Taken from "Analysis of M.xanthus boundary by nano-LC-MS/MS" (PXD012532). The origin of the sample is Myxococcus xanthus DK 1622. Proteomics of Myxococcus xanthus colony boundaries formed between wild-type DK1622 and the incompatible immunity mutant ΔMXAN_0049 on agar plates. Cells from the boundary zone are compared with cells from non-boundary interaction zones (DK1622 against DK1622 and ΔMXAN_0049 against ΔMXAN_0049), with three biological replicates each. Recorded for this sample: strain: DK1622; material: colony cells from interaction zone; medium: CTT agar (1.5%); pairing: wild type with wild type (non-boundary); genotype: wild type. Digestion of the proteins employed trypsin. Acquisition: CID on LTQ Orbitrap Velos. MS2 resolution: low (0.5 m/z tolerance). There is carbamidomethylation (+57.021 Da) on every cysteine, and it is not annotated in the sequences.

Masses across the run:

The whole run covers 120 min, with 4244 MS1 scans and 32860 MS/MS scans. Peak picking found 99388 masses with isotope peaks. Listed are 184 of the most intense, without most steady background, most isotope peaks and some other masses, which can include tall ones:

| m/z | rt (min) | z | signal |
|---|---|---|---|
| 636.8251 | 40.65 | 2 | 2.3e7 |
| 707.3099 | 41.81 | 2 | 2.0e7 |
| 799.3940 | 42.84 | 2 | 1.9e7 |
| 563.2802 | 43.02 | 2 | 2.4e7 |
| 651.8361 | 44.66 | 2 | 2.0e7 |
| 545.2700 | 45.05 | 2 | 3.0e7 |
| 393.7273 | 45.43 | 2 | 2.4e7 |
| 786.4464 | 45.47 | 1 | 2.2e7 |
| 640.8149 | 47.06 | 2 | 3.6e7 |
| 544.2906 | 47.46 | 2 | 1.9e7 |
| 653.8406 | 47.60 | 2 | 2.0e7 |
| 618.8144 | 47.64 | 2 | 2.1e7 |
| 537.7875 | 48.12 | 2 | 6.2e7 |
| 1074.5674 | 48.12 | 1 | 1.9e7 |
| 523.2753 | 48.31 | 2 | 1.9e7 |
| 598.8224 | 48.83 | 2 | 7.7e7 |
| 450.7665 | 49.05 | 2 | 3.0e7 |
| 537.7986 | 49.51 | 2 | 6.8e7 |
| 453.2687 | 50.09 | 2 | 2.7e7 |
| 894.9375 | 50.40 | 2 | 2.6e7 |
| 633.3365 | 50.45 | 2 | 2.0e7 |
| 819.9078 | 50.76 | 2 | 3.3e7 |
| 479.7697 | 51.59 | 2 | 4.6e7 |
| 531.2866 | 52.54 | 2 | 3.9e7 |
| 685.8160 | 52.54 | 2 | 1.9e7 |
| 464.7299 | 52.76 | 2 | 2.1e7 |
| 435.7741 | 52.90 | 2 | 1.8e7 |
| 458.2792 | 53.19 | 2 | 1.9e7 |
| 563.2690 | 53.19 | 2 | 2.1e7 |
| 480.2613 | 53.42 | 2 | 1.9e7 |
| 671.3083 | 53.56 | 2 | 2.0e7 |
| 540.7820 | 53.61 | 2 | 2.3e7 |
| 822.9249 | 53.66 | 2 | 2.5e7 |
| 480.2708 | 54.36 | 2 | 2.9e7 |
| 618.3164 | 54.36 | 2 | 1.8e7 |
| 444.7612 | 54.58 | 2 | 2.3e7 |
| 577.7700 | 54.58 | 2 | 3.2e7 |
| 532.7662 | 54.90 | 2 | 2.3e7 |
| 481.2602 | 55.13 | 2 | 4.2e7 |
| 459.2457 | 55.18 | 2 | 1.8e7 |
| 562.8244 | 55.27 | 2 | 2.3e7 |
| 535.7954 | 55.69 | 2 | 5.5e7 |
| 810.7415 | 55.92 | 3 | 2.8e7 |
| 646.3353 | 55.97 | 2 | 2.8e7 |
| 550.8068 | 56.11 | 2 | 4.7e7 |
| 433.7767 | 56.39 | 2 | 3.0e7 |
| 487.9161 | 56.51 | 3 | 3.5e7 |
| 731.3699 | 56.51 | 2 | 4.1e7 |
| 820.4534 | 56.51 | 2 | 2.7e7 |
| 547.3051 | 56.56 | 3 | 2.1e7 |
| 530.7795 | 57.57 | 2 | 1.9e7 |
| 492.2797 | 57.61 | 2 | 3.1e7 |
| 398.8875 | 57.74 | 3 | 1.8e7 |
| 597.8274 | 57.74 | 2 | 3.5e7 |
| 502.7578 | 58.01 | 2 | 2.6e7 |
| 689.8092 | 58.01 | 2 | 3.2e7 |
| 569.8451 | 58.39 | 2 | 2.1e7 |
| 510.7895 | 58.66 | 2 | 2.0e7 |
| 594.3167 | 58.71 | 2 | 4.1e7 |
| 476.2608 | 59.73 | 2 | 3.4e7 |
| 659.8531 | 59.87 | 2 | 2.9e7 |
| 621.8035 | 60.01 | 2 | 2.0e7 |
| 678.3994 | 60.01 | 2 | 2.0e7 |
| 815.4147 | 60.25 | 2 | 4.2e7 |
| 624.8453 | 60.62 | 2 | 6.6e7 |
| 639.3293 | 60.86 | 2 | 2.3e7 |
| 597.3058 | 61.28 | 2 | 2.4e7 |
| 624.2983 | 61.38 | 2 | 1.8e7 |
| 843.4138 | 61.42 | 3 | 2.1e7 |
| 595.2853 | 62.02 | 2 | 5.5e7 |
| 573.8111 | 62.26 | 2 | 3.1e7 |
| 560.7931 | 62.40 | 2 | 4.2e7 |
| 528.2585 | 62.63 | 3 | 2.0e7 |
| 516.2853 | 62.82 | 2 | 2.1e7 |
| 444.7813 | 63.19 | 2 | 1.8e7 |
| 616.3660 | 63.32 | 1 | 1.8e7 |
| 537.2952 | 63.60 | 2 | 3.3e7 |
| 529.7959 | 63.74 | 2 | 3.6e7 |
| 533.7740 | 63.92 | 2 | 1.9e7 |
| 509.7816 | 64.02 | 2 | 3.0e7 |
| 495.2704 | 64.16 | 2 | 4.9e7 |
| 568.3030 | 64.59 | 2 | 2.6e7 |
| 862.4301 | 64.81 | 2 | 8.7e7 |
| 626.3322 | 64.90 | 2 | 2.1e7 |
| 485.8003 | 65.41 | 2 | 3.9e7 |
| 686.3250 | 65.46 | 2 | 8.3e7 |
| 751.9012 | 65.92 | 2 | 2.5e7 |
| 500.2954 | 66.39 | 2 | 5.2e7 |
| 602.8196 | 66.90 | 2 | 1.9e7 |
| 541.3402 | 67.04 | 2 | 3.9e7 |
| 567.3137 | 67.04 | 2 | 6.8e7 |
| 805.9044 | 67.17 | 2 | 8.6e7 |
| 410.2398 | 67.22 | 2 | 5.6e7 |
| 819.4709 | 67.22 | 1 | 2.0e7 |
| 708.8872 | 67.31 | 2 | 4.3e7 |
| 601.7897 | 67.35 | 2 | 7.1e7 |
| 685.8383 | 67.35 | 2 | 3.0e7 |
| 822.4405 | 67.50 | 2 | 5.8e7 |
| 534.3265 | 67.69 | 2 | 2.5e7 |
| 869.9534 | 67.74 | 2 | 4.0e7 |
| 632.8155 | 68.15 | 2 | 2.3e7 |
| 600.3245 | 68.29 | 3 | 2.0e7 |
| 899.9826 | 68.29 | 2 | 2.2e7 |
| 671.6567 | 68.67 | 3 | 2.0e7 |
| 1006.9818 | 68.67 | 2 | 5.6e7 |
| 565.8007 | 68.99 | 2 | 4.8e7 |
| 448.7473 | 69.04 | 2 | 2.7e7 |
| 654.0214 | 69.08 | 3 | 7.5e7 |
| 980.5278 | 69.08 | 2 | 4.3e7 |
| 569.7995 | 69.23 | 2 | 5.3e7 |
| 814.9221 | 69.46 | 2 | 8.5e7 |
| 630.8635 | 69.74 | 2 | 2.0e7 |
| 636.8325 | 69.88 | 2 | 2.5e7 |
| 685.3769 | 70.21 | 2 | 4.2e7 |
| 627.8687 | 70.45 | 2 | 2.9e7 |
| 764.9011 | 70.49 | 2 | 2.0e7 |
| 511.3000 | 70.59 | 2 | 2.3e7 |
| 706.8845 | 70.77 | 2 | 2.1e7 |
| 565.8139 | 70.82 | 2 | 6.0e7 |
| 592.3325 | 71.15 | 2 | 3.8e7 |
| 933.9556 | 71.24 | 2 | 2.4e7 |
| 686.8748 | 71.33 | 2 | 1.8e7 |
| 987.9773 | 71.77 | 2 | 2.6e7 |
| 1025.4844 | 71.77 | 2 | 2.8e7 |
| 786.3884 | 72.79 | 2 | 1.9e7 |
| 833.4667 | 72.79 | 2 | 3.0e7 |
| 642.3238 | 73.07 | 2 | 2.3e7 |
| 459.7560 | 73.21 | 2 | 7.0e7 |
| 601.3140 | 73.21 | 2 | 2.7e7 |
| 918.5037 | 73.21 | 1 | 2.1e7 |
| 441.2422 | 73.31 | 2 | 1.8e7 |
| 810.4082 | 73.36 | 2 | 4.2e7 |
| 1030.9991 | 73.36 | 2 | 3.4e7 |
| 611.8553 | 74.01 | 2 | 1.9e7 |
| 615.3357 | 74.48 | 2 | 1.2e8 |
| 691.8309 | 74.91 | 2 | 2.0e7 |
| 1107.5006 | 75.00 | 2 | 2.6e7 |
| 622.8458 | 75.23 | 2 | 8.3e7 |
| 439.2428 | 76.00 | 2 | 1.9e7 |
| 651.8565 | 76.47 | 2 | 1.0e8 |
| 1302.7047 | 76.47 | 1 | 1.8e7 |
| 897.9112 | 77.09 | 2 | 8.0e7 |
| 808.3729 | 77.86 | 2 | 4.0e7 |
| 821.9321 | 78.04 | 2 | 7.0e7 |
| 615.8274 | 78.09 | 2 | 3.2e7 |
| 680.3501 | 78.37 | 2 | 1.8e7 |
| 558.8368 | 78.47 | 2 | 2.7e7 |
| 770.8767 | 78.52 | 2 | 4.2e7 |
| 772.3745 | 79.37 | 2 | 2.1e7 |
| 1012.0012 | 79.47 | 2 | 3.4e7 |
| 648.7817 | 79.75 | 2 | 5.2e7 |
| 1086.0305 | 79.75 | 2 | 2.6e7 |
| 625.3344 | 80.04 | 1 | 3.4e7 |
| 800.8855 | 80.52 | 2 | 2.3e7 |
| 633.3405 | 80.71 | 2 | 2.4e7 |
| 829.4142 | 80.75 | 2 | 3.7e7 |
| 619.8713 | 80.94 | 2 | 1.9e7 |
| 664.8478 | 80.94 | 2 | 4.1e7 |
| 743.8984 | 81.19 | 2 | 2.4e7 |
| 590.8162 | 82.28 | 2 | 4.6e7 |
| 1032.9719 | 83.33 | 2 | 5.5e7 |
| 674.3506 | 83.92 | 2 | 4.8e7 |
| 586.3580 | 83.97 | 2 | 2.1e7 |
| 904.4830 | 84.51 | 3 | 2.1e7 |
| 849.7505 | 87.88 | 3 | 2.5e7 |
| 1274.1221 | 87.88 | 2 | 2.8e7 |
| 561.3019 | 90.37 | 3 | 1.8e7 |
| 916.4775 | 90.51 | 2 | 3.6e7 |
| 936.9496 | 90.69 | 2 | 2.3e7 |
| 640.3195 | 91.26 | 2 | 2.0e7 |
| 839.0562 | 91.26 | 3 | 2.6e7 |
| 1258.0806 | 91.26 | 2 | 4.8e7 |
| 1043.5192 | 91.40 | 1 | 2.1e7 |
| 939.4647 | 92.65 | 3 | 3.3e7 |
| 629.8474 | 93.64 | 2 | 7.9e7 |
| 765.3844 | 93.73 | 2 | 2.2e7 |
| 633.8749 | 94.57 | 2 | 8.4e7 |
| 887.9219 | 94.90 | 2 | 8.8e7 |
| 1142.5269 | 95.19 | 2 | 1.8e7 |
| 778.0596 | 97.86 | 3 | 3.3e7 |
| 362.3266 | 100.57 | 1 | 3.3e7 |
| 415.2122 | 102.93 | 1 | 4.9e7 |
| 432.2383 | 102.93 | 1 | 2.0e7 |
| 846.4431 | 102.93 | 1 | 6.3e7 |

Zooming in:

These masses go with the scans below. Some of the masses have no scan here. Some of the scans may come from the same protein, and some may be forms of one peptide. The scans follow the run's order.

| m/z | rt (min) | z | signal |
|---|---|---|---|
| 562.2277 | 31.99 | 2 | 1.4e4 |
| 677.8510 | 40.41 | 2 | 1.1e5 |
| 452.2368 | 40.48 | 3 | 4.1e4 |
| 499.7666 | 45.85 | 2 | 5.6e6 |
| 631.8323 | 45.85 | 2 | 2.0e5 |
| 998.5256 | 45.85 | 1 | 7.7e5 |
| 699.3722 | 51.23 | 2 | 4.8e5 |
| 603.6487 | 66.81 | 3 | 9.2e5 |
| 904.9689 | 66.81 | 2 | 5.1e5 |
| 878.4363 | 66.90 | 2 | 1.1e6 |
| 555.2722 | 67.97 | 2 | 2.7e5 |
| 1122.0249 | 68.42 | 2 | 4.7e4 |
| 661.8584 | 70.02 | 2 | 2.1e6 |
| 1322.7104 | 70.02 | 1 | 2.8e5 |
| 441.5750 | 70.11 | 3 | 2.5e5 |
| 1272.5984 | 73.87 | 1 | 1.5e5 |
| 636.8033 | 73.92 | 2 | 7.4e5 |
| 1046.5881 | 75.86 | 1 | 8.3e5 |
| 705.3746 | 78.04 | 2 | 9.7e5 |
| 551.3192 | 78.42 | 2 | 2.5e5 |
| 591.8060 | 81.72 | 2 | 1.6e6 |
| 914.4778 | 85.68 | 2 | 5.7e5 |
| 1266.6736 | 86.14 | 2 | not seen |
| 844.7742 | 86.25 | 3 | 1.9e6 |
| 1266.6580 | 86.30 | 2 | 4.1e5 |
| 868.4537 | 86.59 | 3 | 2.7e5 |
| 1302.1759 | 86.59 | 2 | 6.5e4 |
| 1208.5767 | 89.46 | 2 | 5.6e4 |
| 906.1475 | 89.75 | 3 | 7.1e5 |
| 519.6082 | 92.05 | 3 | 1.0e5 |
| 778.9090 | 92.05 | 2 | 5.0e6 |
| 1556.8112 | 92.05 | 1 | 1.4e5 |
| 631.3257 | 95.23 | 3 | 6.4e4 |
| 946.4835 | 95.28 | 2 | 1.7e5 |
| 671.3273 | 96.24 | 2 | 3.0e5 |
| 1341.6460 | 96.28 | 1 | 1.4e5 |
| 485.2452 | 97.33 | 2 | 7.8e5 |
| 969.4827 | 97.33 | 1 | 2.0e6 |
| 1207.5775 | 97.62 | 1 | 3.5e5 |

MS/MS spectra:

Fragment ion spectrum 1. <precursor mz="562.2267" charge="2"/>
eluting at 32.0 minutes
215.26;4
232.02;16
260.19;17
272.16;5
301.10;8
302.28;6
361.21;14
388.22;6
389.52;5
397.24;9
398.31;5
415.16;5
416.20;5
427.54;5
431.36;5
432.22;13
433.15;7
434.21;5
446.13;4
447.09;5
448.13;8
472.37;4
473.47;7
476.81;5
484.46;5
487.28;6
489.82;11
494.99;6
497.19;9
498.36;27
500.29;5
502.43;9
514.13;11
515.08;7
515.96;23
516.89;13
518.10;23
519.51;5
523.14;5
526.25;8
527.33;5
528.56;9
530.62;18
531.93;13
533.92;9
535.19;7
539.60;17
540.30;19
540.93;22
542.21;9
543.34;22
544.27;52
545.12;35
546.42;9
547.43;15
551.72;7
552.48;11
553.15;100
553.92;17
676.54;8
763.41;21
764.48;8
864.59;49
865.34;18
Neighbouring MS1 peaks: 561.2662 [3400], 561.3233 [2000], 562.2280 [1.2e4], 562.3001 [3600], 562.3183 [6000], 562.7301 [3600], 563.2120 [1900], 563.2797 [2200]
Peptide matches:
1) CVTSEDCPR, 0.99
Protein: Lipoprotein (MXAN_0375, Q1DFC4)
Annotated peaks:
b2	260.19
y2	272.16
b3	361.21
y3-NH3	415.16
y3	432.22
b4	448.13
y4	547.43
prec-H2O(2+)	553.15
y6	763.41
y6+i	764.48
y7	864.59

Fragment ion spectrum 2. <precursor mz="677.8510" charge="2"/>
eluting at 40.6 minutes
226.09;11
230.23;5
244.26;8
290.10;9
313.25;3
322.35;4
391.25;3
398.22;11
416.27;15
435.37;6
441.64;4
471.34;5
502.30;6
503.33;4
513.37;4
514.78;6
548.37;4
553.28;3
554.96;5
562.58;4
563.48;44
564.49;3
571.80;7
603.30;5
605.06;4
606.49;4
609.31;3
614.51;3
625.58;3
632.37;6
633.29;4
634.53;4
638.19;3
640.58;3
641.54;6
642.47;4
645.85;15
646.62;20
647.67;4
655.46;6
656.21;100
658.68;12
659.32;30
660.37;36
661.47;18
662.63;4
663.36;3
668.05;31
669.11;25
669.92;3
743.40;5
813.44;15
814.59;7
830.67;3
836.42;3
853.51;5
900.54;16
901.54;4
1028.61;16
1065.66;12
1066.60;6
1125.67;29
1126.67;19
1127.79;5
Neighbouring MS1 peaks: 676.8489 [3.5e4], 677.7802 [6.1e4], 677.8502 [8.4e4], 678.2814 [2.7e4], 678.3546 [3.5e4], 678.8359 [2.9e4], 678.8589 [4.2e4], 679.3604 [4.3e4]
Peptide matches:
1) TKPQSPLTPDDR, 0.99
Protein: Membrane protein (MXAN_4134, Q1D4W4)
Annotated peaks:
b2	230.23
y2	290.10
y4	502.30
y10(2+)	563.48
y5	603.30
y7	813.44
y7+i	814.59
b8	853.51
y8	900.54
y8+i	901.54
y9	1028.61
b10	1065.66
b10+i	1066.60
y10	1125.67
y10+i	1126.67

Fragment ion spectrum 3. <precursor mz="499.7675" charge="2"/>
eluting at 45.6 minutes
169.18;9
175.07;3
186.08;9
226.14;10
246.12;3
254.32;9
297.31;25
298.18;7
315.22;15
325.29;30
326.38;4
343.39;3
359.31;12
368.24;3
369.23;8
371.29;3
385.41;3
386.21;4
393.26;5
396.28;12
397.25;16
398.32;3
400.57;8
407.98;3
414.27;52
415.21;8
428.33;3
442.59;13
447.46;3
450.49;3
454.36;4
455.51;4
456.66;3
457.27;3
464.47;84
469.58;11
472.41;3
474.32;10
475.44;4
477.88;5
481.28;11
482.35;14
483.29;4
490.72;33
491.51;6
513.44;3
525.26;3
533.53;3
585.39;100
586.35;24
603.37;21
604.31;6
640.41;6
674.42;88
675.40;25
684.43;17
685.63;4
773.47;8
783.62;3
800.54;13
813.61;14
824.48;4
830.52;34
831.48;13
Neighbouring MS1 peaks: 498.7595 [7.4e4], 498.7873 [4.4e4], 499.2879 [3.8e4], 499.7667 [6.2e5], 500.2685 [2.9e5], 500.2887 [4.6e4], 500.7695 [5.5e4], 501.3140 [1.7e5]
Peptide matches:
1) APGVAEDIAR, 0.99
Protein: Glutathione S-transferase domain protein (MXAN_0874, Q1DDY8)
Annotated peaks:
b2	169.18
y1	175.07
b3	226.14
y2	246.12
a4	297.31
b4	325.29
y3	359.31
a5	368.24
b5	396.28
y4-NH3	457.27
y9(2+)	464.47
y4	474.32
y4+i	475.44
prec-H2O(2+)	490.72
b6	525.26
y5	603.37
y5+i	604.31
b7	640.41
y6	674.42
y6+i	675.40
y7	773.47
b9	824.48
y8	830.52
y8+i	831.48

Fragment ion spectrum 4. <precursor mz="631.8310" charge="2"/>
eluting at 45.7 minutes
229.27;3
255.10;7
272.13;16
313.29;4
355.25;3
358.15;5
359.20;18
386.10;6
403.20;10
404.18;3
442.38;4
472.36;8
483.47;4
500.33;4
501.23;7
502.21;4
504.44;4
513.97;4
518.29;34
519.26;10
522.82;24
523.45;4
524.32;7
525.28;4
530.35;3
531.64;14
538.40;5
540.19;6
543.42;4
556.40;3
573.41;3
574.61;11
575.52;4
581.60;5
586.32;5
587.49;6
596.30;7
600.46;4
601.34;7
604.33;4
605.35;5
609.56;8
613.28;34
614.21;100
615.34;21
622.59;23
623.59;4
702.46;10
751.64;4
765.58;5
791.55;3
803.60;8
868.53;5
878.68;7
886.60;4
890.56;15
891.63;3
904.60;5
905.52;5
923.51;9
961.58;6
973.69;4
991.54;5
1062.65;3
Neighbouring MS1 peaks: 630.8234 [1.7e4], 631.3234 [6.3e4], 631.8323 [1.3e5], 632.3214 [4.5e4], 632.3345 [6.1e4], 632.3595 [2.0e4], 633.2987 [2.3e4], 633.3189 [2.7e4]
Peptide matches:
1) ISTASTTELSPR, 0.99
Protein: Uncharacterized protein (MXAN_5391, Q1D1D5)
Annotated peaks:
y2	272.13
b4-H2O	355.25
y3	359.20
b5-H2O	442.38
y4	472.36
y10-H2O(2+)	522.82
b6-H2O	543.42
y5	601.34
y6	702.46
b8	791.55
y7	803.60
b9-H2O	886.60
y8	890.56
y8+i	891.63
b9	904.60
y9	961.58
b10	991.54
y10	1062.65

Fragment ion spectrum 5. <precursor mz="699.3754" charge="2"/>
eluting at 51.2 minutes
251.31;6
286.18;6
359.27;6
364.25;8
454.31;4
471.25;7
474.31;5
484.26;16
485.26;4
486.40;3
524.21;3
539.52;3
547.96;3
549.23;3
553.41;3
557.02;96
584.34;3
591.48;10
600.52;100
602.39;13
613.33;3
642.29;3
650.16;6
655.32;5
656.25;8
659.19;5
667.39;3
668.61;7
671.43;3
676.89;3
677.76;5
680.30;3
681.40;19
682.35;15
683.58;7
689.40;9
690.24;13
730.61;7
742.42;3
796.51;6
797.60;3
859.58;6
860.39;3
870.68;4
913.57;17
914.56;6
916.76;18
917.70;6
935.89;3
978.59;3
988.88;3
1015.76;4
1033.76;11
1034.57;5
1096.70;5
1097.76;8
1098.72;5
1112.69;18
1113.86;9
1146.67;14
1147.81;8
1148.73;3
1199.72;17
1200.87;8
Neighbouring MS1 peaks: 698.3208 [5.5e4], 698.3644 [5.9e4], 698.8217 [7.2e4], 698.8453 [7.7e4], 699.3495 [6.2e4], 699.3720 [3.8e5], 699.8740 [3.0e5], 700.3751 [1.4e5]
Peptide matches:
1) VVSPVGEQGADIAR, 0.99
Protein: Acetyl-CoA acetyltransferase family protein (MXAN_6988, Q1CWX1)
Annotated peaks:
b3	286.18
y3	359.27
y4	474.31
b6	539.52
y11(2+)	557.02
y12-H2O(2+)	591.48
y12(2+)	600.52
y6	602.39
b7	668.61
prec-H2O(2+)	690.24
y7	730.61
b8	796.51
b8+i	797.60
y8	859.58
y8+i	860.39
y9	916.76
y9+i	917.70
y10	1015.76
y11	1112.69
y11+i	1113.86
y12	1199.72
y12+i	1200.87

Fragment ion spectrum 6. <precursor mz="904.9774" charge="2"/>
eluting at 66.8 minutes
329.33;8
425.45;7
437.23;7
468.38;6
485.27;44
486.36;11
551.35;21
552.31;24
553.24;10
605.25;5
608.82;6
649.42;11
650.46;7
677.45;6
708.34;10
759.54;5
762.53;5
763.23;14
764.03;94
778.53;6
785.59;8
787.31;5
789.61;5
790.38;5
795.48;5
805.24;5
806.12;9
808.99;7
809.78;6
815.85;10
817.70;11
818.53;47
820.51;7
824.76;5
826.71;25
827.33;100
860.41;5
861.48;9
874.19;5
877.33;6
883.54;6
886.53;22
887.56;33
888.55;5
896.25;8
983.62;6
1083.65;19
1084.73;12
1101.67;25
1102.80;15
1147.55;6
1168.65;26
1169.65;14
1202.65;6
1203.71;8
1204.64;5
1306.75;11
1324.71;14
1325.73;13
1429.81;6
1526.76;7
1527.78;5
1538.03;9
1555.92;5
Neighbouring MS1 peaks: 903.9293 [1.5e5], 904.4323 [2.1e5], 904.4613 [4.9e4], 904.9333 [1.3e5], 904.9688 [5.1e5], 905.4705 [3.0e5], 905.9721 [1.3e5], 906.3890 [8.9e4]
Peptide matches:
1) GVPPIEDTGVMLDGRPR, 0.90
Protein: Membrane protein (MXAN_4134, Q1D4W4)
Annotated peaks:
y4-NH3	468.38
y4	485.27
y4+i	486.36
y10(2+)	551.35
y11(2+)	608.82
b7	708.34
y14(2+)	778.53
y15(2+)	827.33
y9-NH3	983.62
y10-H2O	1083.65
y10-H2O+i	1084.73
y10	1101.67
y10+i	1102.80
b13-H2O	1306.75
b13	1324.71
b13+i	1325.73
y14	1555.92

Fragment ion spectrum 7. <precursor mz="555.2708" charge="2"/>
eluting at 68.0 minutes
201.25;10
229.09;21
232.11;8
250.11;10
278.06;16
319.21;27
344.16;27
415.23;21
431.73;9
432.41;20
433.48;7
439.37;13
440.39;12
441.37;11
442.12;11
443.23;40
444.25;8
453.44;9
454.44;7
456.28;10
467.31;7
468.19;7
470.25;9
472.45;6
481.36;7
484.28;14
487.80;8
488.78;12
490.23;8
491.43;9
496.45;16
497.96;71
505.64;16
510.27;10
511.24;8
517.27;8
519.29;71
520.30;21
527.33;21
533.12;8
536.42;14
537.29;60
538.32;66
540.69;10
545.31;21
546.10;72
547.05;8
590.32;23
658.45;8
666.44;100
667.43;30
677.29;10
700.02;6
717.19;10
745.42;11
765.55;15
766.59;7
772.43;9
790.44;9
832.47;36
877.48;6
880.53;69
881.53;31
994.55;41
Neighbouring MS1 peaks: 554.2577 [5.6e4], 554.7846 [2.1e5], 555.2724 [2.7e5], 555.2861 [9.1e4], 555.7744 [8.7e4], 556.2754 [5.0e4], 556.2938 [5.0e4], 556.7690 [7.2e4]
Peptide matches:
1) NYSSWSLRP, 0.95
Protein: Glutathione S-transferase domain protein (MXAN_0874, Q1DDY8)
Annotated peaks:
a2	250.11
b2	278.06
y4	472.45
b8(2+)	497.96
prec-H2O(2+)	546.10
y5	658.45
y6	745.42
y7	832.47
b8	994.55

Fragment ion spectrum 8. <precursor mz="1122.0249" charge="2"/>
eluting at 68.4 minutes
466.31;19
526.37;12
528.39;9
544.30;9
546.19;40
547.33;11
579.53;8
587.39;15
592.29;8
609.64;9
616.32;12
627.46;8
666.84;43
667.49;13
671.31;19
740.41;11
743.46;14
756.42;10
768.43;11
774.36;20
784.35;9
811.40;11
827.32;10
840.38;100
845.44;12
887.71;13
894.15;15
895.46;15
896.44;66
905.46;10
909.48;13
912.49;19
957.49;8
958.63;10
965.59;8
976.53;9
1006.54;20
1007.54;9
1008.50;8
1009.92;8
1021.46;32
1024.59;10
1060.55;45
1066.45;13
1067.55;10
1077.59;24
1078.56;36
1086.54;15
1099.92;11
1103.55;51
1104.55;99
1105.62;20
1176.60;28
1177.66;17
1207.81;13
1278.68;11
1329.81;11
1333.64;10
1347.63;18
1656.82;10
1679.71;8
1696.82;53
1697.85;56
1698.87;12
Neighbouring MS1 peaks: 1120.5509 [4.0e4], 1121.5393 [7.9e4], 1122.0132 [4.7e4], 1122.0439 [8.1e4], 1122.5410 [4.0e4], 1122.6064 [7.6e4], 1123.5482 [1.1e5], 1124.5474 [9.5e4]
Peptide matches:
1) YPGDSATASDAPTLPPDPDSLR, 0.90
Protein: Membrane protein (MXAN_4134, Q1D4W4)
Annotated peaks:
y5	587.39
y8	896.44
b10	965.59
y11	1207.81
y12	1278.68
b14	1347.63
b17	1656.82

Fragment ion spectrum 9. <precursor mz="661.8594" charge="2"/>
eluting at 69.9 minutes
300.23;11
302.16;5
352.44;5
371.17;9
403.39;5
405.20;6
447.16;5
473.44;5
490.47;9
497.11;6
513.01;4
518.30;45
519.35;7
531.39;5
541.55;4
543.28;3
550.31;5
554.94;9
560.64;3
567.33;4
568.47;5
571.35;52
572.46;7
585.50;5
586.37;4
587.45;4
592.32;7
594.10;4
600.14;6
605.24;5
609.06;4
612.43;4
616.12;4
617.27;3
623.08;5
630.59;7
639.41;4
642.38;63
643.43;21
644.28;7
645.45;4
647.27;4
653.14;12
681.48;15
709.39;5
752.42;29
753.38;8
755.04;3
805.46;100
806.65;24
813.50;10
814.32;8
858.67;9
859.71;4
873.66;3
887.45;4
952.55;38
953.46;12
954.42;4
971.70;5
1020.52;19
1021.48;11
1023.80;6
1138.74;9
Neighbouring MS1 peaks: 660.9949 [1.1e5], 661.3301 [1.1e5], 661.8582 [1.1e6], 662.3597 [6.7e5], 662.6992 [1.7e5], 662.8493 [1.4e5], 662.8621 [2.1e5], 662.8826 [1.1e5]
Peptide matches:
1) IADAFYAPVVTR, 0.99
Protein: Glutathione S-transferase domain protein (MXAN_0874, Q1DDY8)
Annotated peaks:
b3	300.23
b4	371.17
y7(2+)	403.39
b5	518.30
b5+i	519.35
y5	571.35
y5+i	572.46
y6	642.38
y6+i	643.43
prec-H2O(2+)	653.14
b6	681.48
b7	752.42
b7+i	753.38
y7	805.46
y7+i	806.65
y8	952.55
y8+i	953.46
y10	1138.74

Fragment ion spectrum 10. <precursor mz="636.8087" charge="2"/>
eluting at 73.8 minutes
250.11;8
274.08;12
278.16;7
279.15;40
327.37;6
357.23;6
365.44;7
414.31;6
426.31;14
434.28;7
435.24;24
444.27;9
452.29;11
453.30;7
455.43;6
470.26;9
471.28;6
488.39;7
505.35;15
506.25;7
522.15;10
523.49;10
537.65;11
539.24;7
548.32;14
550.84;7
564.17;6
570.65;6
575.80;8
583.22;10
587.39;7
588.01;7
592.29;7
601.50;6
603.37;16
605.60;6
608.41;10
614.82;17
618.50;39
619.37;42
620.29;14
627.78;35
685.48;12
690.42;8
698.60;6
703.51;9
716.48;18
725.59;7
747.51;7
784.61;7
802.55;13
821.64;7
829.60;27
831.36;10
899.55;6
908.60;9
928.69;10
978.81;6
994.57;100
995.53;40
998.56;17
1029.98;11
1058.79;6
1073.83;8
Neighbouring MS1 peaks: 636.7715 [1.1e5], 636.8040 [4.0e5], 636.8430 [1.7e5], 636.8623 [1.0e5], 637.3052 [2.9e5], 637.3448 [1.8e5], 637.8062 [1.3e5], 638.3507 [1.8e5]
Against scan 7, the neutral mass is about 163.08 Da heavier. The peaks in common include scan 7's b2 and b8. Shifted by that mass: that scan's y6 to 908.60 (y7 here), y7 to 995.53 (y8 here).
Peptide matches:
1) NYSSWSLRPY, 0.98
Protein: Glutathione S-transferase domain protein (MXAN_0874, Q1DDY8)
Annotated peaks:
a2	250.11
b2	278.16
y2	279.15
b4-H2O	434.28
y3	435.24
b4	452.29
y4	548.32
prec-H2O(2+)	627.78
y7	908.60
b8	994.57
y8	995.53

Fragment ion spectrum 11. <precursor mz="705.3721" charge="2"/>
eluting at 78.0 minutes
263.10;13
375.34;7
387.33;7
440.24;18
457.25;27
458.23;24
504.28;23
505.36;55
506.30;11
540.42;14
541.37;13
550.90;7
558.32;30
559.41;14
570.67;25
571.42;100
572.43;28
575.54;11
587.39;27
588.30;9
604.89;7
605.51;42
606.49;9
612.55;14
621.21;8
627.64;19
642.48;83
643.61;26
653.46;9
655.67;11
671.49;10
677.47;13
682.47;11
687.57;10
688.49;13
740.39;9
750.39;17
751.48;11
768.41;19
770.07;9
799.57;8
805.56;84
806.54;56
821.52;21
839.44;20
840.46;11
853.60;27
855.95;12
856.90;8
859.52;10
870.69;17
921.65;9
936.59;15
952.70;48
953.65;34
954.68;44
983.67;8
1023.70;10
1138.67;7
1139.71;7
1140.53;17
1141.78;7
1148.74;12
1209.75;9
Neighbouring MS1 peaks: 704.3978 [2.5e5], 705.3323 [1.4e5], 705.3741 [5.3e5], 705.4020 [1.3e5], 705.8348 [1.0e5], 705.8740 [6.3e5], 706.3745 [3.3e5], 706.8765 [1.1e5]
Against scan 9, this peptide measures about 87.03 Da heavier. Recurring here: scan 9's y5, y6, y7, y8 and y10. Shifted by that mass: scan 9's b3 to 387.33 (b4 here), b6 to 768.41 (b7 here), b7 to 839.44 (b8 here).
Peptide matches:
1) SIADAFYAPVVTR, 0.99
Protein: Glutathione S-transferase domain protein (MXAN_0874, Q1DDY8)
Annotated peaks:
y3	375.34
b4	387.33
b5-H2O	440.24
y5	571.42
y5+i	572.43
b6-H2O	587.39
b6-H2O+i	588.30
y11(2+)	605.51
y6	642.48
y6+i	643.61
a7	740.39
b7-H2O	750.39
b7-H2O+i	751.48
b7	768.41
y7	805.56
y7+i	806.54
b8-H2O	821.52
b8	839.44
b8+i	840.46
b9	936.59
y8	952.70
y8+i	953.65
y9	1023.70
y10	1138.67
y11	1209.75

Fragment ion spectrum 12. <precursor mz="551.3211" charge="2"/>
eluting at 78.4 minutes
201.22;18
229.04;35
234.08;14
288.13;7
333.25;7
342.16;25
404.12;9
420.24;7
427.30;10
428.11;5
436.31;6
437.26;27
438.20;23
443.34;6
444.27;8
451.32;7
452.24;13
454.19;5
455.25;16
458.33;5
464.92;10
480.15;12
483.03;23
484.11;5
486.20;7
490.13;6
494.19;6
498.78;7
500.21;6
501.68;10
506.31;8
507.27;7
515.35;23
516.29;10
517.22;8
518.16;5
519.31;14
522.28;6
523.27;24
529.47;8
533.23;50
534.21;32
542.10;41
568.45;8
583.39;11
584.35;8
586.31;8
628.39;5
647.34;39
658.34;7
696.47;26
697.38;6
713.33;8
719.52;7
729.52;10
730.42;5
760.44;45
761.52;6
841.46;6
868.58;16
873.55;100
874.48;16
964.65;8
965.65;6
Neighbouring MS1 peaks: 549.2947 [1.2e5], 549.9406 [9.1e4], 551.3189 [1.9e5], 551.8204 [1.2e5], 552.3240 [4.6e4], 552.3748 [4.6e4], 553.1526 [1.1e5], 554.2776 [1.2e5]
Peptide matches:
1) VELIQWVSK, 0.99
Protein: PilI (pilI, O30386)
Annotated peaks:
a2	201.22
b2	229.04
y2	234.08
y3	333.25
b3	342.16
a4	427.30
b4-H2O or y7(2+)	437.26
b4	455.25
y8(2+)	501.68
y4	519.31
prec-H2O(2+)	542.10
b5	583.39
y5	647.34
y6	760.44
y6+i	761.52
b7	868.58
y7	873.55
y7+i	874.48

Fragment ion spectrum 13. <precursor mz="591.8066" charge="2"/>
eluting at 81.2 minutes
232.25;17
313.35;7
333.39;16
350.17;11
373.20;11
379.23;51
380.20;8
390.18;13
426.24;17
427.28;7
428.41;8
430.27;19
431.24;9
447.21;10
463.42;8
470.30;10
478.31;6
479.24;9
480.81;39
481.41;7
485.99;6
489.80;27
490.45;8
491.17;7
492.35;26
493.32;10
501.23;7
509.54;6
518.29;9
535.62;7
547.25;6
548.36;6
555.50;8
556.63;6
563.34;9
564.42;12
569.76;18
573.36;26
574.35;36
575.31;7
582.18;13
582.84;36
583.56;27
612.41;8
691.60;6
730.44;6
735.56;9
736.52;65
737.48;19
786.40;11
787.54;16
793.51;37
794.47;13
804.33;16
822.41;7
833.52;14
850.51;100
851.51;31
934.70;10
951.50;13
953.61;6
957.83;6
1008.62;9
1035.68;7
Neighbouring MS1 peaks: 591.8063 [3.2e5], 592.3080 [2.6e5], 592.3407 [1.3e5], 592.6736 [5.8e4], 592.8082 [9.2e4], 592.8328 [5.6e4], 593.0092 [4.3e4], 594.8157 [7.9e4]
Peptide matches:
1) FGQGGPFLFGR, 0.99
Protein: Glutathione S-transferase domain protein (MXAN_0874, Q1DDY8)
Annotated peaks:
y2	232.25
b4-NH3	373.20
y3	379.23
y3+i	380.20
b4	390.18
b5-NH3	430.27
b5	447.21
y9(2+)	489.80
y4	492.35
y4+i	493.32
y10(2+)	518.29
prec-H2O(2+)	582.84
y6	736.52
y6+i	737.48
b8-H2O	786.40
y7	793.51
y7+i	794.47
b8	804.33
y8-NH3	833.52
y8	850.51
y8+i	851.51
b9	951.50
b10	1008.62
y10	1035.68

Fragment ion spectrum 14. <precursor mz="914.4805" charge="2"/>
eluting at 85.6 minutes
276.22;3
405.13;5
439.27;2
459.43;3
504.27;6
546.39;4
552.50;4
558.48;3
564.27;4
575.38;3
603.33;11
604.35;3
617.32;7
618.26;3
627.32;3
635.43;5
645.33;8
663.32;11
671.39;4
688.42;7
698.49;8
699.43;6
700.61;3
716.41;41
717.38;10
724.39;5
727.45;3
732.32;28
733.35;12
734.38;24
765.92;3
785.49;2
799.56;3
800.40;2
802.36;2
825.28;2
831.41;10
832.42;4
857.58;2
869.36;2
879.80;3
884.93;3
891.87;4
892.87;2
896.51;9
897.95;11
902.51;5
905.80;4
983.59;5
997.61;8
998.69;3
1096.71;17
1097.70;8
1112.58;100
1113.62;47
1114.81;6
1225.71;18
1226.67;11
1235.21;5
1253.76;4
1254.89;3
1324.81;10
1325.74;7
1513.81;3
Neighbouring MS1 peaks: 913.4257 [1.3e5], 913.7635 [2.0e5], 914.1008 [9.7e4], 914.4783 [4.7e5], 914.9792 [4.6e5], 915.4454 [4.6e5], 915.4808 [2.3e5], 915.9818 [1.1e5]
Peptide matches:
1) FQEVVIPLAVPDTEDR, 0.99
Protein: Glutathione S-transferase domain protein (MXAN_0874, Q1DDY8)
Annotated peaks:
b2	276.22
b3	405.13
b4	504.27
a5	575.38
b5	603.33
b5+i	604.35
y5-H2O	617.32
y5	635.43
y12(2+)	663.32
a6	688.42
b6-H2O	698.49
b6	716.41
b6+i	717.38
y6	732.32
y6+i	733.35
a7	785.49
y7	831.41
y7+i	832.42
y8	902.51
b9	997.61
b9+i	998.69
b10	1096.71
b10+i	1097.70
y10	1112.58
y10+i	1113.62
y11	1225.71
y11+i	1226.67
y12	1324.81
y12+i	1325.74

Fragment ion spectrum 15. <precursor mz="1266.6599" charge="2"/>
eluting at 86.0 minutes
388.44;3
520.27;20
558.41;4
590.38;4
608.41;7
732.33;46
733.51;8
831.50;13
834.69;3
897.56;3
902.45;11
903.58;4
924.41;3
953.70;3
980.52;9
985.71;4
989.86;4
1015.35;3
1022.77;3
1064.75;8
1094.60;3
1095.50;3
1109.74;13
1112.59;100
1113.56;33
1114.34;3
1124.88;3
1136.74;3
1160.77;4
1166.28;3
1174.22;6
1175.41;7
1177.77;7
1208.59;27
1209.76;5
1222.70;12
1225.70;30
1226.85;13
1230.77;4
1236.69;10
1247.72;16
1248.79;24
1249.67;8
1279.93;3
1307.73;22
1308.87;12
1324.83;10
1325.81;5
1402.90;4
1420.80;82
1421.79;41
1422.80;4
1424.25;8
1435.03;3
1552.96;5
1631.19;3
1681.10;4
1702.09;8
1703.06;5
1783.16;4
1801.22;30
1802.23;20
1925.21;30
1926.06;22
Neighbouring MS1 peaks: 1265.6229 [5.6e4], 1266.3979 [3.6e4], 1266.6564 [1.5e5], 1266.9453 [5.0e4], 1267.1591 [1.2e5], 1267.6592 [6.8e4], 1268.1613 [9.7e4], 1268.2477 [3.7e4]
Compared with scan 14, the neutral mass is about 704.36 Da heavier. Shared peaks include that scan's y6, y7, y8, y10, y11 and y12. Moved by the same mass: that scan's b2 to 980.52 (b9 here), b3 to 1109.74 (b10 here), b4 to 1208.59 (b11 here), b5 to 1307.73 (b12 here), b6 to 1420.80 (b13 here).
Peptide matches:
1) LAHTGQPFQEVVIPLAVPDTEDR, 0.99
Protein: Glutathione S-transferase domain protein (MXAN_0874, Q1DDY8)
Annotated peaks:
y4	520.27
b6-H2O	590.38
b6	608.41
y6	732.33
y6+i	733.51
y7	831.50
y8	902.45
y8+i	903.58
b9	980.52
y10-H2O	1094.60
b10	1109.74
y10	1112.59
y10+i	1113.56
b11	1208.59
b11+i	1209.76
y11	1225.70
y11+i	1226.85
b12	1307.73
b12+i	1308.87
y12	1324.83
y12+i	1325.81
b13-H2O	1402.90
b13	1420.80
b13+i	1421.79
y14	1552.96
b16	1702.09
b16+i	1703.06
b17-H2O	1783.16
b17	1801.22
b17+i	1802.23
y17	1925.21
y17+i	1926.06

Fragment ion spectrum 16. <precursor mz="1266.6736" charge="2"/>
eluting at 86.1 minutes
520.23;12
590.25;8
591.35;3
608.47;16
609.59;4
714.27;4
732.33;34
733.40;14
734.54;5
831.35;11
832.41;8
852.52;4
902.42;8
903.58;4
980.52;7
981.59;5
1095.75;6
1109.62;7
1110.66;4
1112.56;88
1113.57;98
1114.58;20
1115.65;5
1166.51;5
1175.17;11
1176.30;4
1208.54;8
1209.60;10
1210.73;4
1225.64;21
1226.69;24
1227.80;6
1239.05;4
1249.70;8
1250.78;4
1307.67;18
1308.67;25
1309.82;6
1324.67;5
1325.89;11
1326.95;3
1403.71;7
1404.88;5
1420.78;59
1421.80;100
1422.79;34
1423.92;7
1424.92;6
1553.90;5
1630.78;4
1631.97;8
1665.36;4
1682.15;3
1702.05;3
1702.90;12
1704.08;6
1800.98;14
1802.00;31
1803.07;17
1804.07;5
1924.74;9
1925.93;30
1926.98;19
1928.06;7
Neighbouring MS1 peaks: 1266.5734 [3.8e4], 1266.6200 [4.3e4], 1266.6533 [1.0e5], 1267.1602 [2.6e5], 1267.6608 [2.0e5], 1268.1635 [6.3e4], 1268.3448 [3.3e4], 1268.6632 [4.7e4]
Same precursor as scan 15 and at about the same time. Shared peaks include scan 15's b17, y4, y6, y7, y8, y10, y11 and y12.
Peptide matches:
1) LAHTGQPFQEVVIPLAVPDTEDR, 0.90
Protein: Glutathione S-transferase domain protein (MXAN_0874, Q1DDY8)
Annotated peaks:
y4	520.23
b6-H2O	590.25
b6	608.47
b6+i	609.59
y6-H2O	714.27
y6	732.33
y6+i	733.40
y7	831.35
b8	852.52
y8	902.42
y8+i	903.58
b9	980.52
b9+i	981.59
b10	1109.62
b10+i	1110.66
y10	1112.56
y11	1225.64
b12	1307.67
y12	1324.67
b13-NH3	1403.71
b13-NH3+i	1404.88
b13	1420.78
b15	1630.78
b16	1702.05
b17	1800.98

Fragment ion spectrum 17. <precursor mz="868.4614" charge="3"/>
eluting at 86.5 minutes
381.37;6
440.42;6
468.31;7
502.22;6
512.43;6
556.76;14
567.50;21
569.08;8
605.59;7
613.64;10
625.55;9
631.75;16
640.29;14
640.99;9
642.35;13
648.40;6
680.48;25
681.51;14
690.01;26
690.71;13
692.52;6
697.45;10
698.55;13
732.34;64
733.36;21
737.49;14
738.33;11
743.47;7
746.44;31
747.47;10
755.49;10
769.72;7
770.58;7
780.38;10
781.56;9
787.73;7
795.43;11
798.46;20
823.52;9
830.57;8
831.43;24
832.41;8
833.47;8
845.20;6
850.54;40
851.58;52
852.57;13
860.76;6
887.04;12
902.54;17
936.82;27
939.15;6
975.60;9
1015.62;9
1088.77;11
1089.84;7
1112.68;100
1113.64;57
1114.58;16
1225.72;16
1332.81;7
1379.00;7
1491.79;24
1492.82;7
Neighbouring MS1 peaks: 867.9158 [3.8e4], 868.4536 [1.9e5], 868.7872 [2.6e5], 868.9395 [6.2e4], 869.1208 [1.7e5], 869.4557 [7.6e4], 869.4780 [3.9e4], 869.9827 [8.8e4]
Relative to scan 16, this peptide measures about 71.03 Da heavier. Recurring here: scan 16's y6, y7, y8, y10 and y11. Moved by the same mass: that scan's b13 to 1491.79 (b14 here).
Peptide matches:
1) ALAHTGQPFQEVVIPLAVPDTEDR, 0.90
Protein: Glutathione S-transferase domain protein (MXAN_0874, Q1DDY8)
Annotated peaks:
y4-H2O	502.22
y10(2+)	556.76
y11(2+)	613.64
b12(2+)	640.29
b13(2+)	690.01
y6	732.34
y6+i	733.36
b14-H2O(2+)	737.49
b14(2+)	746.44
y7	831.43
y7+i	832.41
b16(2+)	851.58
b17(2+)	887.04
y8	902.54
b18(2+)	936.82
y9	1015.62
y10	1112.68
y10+i	1113.64
y11	1225.72
b14	1491.79
b14+i	1492.82

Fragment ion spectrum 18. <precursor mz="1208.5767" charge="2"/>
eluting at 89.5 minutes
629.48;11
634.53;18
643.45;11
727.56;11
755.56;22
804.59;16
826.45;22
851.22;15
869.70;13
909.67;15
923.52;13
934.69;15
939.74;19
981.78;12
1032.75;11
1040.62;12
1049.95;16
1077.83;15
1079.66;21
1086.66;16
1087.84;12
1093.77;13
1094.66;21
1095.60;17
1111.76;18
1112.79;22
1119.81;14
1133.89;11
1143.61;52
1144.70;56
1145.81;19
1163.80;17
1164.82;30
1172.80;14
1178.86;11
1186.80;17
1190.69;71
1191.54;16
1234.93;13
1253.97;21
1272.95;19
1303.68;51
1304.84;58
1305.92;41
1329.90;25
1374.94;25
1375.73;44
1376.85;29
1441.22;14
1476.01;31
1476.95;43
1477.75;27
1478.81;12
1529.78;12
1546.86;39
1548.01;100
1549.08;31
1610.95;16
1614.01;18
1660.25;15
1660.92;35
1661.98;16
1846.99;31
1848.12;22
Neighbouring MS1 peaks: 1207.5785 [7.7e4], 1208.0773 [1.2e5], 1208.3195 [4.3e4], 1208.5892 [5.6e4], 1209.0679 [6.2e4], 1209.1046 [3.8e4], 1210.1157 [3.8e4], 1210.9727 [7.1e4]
Peptide matches:
1) IPETQWIATACPLEGLSCDPR selected as M+2, 0.90
Protein: Kinesin (MXAN_3009, Q1D805)
Annotated peaks:
y5	634.53
a6	727.56
b6	755.56
y7	804.59
y16(2+)	923.52
b8	939.74
b9	1040.62
b10-H2O or y19-H2O(2+)	1093.77
b10-NH3	1094.66
b10-NH3+i	1095.60
b10	1111.76
y10	1143.61
y11	1303.68
y12	1374.94
y13	1476.01
y14-NH3	1529.78
y14	1546.86
b14	1610.95

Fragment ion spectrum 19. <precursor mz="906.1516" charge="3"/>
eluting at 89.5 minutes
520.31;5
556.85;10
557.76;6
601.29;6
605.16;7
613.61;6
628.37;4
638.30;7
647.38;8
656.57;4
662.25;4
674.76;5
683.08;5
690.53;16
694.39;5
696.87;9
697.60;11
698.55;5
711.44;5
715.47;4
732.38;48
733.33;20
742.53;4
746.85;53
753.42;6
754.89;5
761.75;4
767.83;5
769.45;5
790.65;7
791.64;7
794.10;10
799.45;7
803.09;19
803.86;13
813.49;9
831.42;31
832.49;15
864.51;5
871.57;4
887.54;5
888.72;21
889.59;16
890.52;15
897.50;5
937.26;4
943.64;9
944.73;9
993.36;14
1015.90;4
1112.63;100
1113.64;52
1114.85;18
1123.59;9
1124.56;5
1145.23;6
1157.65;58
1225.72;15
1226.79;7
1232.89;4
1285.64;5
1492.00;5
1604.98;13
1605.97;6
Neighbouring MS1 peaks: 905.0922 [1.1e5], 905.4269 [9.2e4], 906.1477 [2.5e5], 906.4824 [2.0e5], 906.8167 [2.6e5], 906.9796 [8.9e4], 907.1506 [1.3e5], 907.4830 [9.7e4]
Compared with scan 17, this peptide measures about 113.07 Da heavier. Shared peaks include scan 17's y6, y7, y10, y10(2+) and y11. Shifted by that mass, divided by the ion's charge: that scan's b12(2+) to 696.87 (b13(2+) here), b13(2+) to 746.85 (b14(2+) here), b14 to 1604.98 (b15 here), b14(2+) to 803.09 (b15(2+) here), b17(2+) to 943.64 (b18(2+) here).
Peptide matches:
1) LALAHTGQPFQEVVIPLAVPDTEDR, 0.90
Protein: Glutathione S-transferase domain protein (MXAN_0874, Q1DDY8)
Annotated peaks:
y4	520.31
y10(2+)	556.85
b13(2+)	696.87
y6	732.38
y6+i	733.33
b14(2+)	746.85
b15-H2O(2+)	794.10
b15(2+)	803.09
y7-H2O	813.49
y7	831.42
y7+i	832.49
b9-H2O	871.57
b18(2+)	943.64
b19(2+)	993.36
y10	1112.63
y10+i	1113.64
y11	1225.72
y11+i	1226.79
b14	1492.00
b15	1604.98
b15+i	1605.97

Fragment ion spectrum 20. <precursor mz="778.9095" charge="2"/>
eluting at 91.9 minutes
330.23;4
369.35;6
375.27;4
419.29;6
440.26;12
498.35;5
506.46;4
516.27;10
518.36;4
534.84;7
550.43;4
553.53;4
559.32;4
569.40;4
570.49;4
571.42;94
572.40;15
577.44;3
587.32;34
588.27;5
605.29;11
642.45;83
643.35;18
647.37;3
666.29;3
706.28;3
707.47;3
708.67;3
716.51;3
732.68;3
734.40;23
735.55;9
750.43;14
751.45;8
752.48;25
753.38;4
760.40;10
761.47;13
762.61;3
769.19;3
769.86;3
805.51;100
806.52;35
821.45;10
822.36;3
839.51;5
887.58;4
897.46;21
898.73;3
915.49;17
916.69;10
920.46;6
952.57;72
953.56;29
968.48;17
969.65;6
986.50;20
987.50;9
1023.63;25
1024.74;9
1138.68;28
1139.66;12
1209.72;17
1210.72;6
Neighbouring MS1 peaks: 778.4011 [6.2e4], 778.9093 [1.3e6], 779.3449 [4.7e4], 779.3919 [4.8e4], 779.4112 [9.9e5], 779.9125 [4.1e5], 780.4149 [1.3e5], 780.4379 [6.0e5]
Relative to scan 11, the neutral mass is about 147.07 Da heavier. Shared peaks include scan 11's y3, y5, y6, y7, y8, y9, y10 and y11. Shifted by that mass: scan 11's b7 to 915.49 (b8 here), b8 to 986.50 (b9 here).
Peptide matches:
1) FSIADAFYAPVVTR, 0.99
Protein: Glutathione S-transferase domain protein (MXAN_0874, Q1DDY8)
Annotated peaks:
b3-H2O	330.23
y3	375.27
b4	419.29
a5	506.46
b5-H2O	516.27
y5	571.42
y5+i	572.40
a6	577.44
b6-H2O	587.32
b6-H2O+i	588.27
b6	605.29
y6	642.45
y6+i	643.35
b7-H2O	734.40
b7-H2O+i	735.55
b7	752.48
b7+i	753.38
y7	805.51
y7+i	806.52
a8	887.58
b8-H2O	897.46
b8	915.49
y8	952.57
y8+i	953.56
b9-H2O	968.48
b9-H2O+i	969.65
b9	986.50
b9+i	987.50
y9	1023.63
y9+i	1024.74
y10	1138.68
y10+i	1139.66
y11	1209.72
y11+i	1210.72

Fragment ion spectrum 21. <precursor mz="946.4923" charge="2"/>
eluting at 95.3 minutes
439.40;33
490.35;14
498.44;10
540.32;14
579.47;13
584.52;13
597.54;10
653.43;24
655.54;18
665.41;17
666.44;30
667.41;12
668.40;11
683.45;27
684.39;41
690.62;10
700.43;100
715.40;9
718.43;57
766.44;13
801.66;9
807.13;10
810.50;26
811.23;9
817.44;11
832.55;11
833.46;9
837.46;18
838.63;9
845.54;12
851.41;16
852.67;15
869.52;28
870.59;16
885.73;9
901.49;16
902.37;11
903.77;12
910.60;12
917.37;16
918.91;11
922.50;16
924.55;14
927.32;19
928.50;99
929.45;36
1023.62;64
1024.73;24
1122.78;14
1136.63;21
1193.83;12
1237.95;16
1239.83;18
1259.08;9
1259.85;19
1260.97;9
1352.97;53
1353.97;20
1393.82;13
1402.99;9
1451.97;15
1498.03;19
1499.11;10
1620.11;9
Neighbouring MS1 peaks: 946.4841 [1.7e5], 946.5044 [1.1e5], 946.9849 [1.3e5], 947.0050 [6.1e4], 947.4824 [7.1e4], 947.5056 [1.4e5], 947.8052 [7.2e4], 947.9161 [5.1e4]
Peptide matches:
1) GTNPAVDTLADALYTEIK, 0.95
Protein: DUF676 domain-containing protein (MXAN_2037, Q1DAQ6)
Annotated peaks:
y4	490.35
b6	540.32
y5	653.43
b7	655.54
y6	766.44
y15(2+)	810.50
y7	837.46
y7+i	838.63
b9-H2O	851.41
b9	869.52
b9+i	870.59
b10-H2O	922.50
y9	1023.62
y9+i	1024.73
y10	1136.63
y11	1237.95
b13	1239.83
y12	1352.97
y12+i	1353.97
y13	1451.97
y15	1620.11

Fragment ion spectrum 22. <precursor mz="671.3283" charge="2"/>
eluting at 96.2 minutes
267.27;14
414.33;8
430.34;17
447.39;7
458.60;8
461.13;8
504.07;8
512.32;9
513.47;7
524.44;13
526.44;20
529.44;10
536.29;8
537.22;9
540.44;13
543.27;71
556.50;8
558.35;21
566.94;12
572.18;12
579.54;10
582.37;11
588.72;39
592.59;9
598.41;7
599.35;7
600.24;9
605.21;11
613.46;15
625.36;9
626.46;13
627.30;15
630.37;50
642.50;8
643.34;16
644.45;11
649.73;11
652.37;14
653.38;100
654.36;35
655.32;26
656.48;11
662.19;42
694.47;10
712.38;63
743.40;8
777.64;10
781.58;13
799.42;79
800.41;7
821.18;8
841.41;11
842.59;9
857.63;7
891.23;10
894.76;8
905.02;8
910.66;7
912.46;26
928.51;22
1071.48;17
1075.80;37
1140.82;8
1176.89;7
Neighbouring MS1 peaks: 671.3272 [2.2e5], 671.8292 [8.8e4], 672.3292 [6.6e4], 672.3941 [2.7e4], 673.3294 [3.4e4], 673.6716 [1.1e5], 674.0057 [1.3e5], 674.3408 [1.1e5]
Peptide matches:
1) QGPFLSGPGSFTF, 0.99
Protein: Membrane protein (MXAN_4134, Q1D4W4)
Annotated peaks:
y2	267.27
y3	414.33
b4	430.34
b5	543.27
y5	558.35
b6	630.37
y6	655.32
y6+i	656.48
prec-H2O(2+)	662.19
y7	712.38
y8	799.42
y8+i	800.41
b9	841.41
b10-H2O	910.66
y9	912.46
b10	928.51

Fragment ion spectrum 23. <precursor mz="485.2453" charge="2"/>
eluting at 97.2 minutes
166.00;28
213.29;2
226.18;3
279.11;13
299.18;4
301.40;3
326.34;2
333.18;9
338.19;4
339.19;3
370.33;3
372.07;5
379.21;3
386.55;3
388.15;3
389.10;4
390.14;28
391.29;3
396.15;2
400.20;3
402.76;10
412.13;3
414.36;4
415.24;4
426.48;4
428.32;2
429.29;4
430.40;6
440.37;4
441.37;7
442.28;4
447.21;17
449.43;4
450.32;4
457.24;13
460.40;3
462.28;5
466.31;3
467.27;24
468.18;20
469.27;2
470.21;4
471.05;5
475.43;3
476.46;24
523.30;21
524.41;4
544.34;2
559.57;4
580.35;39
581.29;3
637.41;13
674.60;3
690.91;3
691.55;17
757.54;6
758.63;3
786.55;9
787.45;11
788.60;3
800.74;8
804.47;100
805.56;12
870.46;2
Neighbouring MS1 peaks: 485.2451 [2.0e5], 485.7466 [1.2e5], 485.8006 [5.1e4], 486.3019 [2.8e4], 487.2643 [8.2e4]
Relative to scan 13, the neutral mass is about 213.12 Da lighter. The peaks in common include that scan's b4, b5 and b8. Shifted by that mass: scan 13's y3 to 166.00 (y1 here), y4 to 279.11 (y2 here), y6 to 523.30 (y4 here), y7 to 580.35 (y5 here), y8 to 637.41 (y6 here).
Peptide matches:
1) FGQGGPFLF, 0.99
Protein: Glutathione S-transferase domain protein (MXAN_0874, Q1DDY8)
Annotated peaks:
y1	166.00
y2	279.11
b3	333.18
b4	390.14
b4+i	391.29
b5-H2O	429.29
b5	447.21
prec-H2O(2+)	476.46
y4	523.30
y4+i	524.41
b6	544.34
y5	580.35
y5+i	581.29
y6	637.41
b7	691.55
b8-H2O	786.55
b8-NH3	787.45
b8-NH3+i	788.60
b8	804.47
b8+i	805.56

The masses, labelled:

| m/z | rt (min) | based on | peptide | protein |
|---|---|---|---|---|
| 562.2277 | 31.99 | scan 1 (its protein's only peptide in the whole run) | CVTSEDCPR | Lipoprotein (Q1DFC4) (rests on one peptide) |
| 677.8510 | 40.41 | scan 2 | TKPQSPLTPDDR | Membrane protein (Q1D4W4) |
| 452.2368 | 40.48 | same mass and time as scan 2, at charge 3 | TKPQSPLTPDDR | Membrane protein (Q1D4W4) |
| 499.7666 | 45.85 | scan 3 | APGVAEDIAR | Glutathione S-transferase domain protein (Q1DDY8) |
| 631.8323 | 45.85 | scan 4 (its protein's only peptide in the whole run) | ISTASTTELSPR | Uncharacterized protein (Q1D1D5) (rests on one peptide) |
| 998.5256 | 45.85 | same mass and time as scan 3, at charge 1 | APGVAEDIAR | Glutathione S-transferase domain protein (Q1DDY8) |
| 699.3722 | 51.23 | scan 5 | VVSPVGEQGADIAR | Acetyl-CoA acetyltransferase family protein (Q1CWX1) |
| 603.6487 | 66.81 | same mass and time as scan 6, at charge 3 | GVPPIEDTGVMLDGRPR | Membrane protein (Q1D4W4) |
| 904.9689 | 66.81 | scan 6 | GVPPIEDTGVMLDGRPR | Membrane protein (Q1D4W4) |
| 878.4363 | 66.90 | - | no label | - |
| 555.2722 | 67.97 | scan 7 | NYSSWSLRP | Glutathione S-transferase domain protein (Q1DDY8) |
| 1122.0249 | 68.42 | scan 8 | YPGDSATASDAPTLPPDPDSLR | Membrane protein (Q1D4W4) |
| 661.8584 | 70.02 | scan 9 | IADAFYAPVVTR | Glutathione S-transferase domain protein (Q1DDY8) |
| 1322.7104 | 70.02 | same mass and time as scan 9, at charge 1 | IADAFYAPVVTR | Glutathione S-transferase domain protein (Q1DDY8) |
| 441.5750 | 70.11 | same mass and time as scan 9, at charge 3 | IADAFYAPVVTR | Glutathione S-transferase domain protein (Q1DDY8) |
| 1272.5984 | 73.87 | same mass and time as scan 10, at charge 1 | NYSSWSLRPY | Glutathione S-transferase domain protein (Q1DDY8) |
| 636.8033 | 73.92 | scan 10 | NYSSWSLRPY | Glutathione S-transferase domain protein (Q1DDY8) |
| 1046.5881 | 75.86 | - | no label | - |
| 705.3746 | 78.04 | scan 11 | SIADAFYAPVVTR | Glutathione S-transferase domain protein (Q1DDY8) |
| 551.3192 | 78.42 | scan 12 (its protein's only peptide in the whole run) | VELIQWVSK | pilI (rests on one peptide) |
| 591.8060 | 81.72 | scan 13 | FGQGGPFLFGR | Glutathione S-transferase domain protein (Q1DDY8) |
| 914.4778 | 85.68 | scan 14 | FQEVVIPLAVPDTEDR | Glutathione S-transferase domain protein (Q1DDY8) |
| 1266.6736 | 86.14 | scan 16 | LAHTGQPFQEVVIPLAVPDTEDR | Glutathione S-transferase domain protein (Q1DDY8) |
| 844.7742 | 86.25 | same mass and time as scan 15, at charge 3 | LAHTGQPFQEVVIPLAVPDTEDR | Glutathione S-transferase domain protein (Q1DDY8) |
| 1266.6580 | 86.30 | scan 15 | LAHTGQPFQEVVIPLAVPDTEDR | Glutathione S-transferase domain protein (Q1DDY8) |
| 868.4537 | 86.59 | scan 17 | ALAHTGQPFQEVVIPLAVPDTEDR | Glutathione S-transferase domain protein (Q1DDY8) |
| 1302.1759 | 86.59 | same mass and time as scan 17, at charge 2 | ALAHTGQPFQEVVIPLAVPDTEDR | Glutathione S-transferase domain protein (Q1DDY8) |
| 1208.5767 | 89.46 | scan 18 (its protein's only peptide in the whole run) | IPETQWIATACPLEGLSCDPR selected as M+2 | Kinesin (Q1D805) (rests on one peptide) |
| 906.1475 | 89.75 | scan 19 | LALAHTGQPFQEVVIPLAVPDTEDR | Glutathione S-transferase domain protein (Q1DDY8) |
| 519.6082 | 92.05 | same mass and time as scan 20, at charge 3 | FSIADAFYAPVVTR | Glutathione S-transferase domain protein (Q1DDY8) |
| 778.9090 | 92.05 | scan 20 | FSIADAFYAPVVTR | Glutathione S-transferase domain protein (Q1DDY8) |
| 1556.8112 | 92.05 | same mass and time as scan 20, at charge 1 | FSIADAFYAPVVTR | Glutathione S-transferase domain protein (Q1DDY8) |
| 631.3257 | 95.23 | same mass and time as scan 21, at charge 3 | GTNPAVDTLADALYTEIK | DUF676 domain-containing protein (Q1DAQ6) |
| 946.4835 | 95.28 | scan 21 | GTNPAVDTLADALYTEIK | DUF676 domain-containing protein (Q1DAQ6) |
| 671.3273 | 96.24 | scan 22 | QGPFLSGPGSFTF | Membrane protein (Q1D4W4) |
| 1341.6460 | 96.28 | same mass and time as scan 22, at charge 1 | QGPFLSGPGSFTF | Membrane protein (Q1D4W4) |
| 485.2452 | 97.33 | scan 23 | FGQGGPFLF | Glutathione S-transferase domain protein (Q1DDY8) |
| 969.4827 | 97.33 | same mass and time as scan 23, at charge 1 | FGQGGPFLF | Glutathione S-transferase domain protein (Q1DDY8) |
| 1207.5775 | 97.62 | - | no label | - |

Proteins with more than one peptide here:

- Scans 2, 6, 8 and 22: 4 peptides of Membrane protein (MXAN_4134, Q1D4W4). These scans cover residues 210-243 and 249-278 of its 532 residues.
- Scans 3, 7, 9, 10, 11, 13, 14, 15, 16, 17, 19, 20 and 23: 12 peptides of Glutathione S-transferase domain protein (MXAN_0874, Q1DDY8). These scans cover residues 12-46, 128-137 and 149-173 of its 215 residues.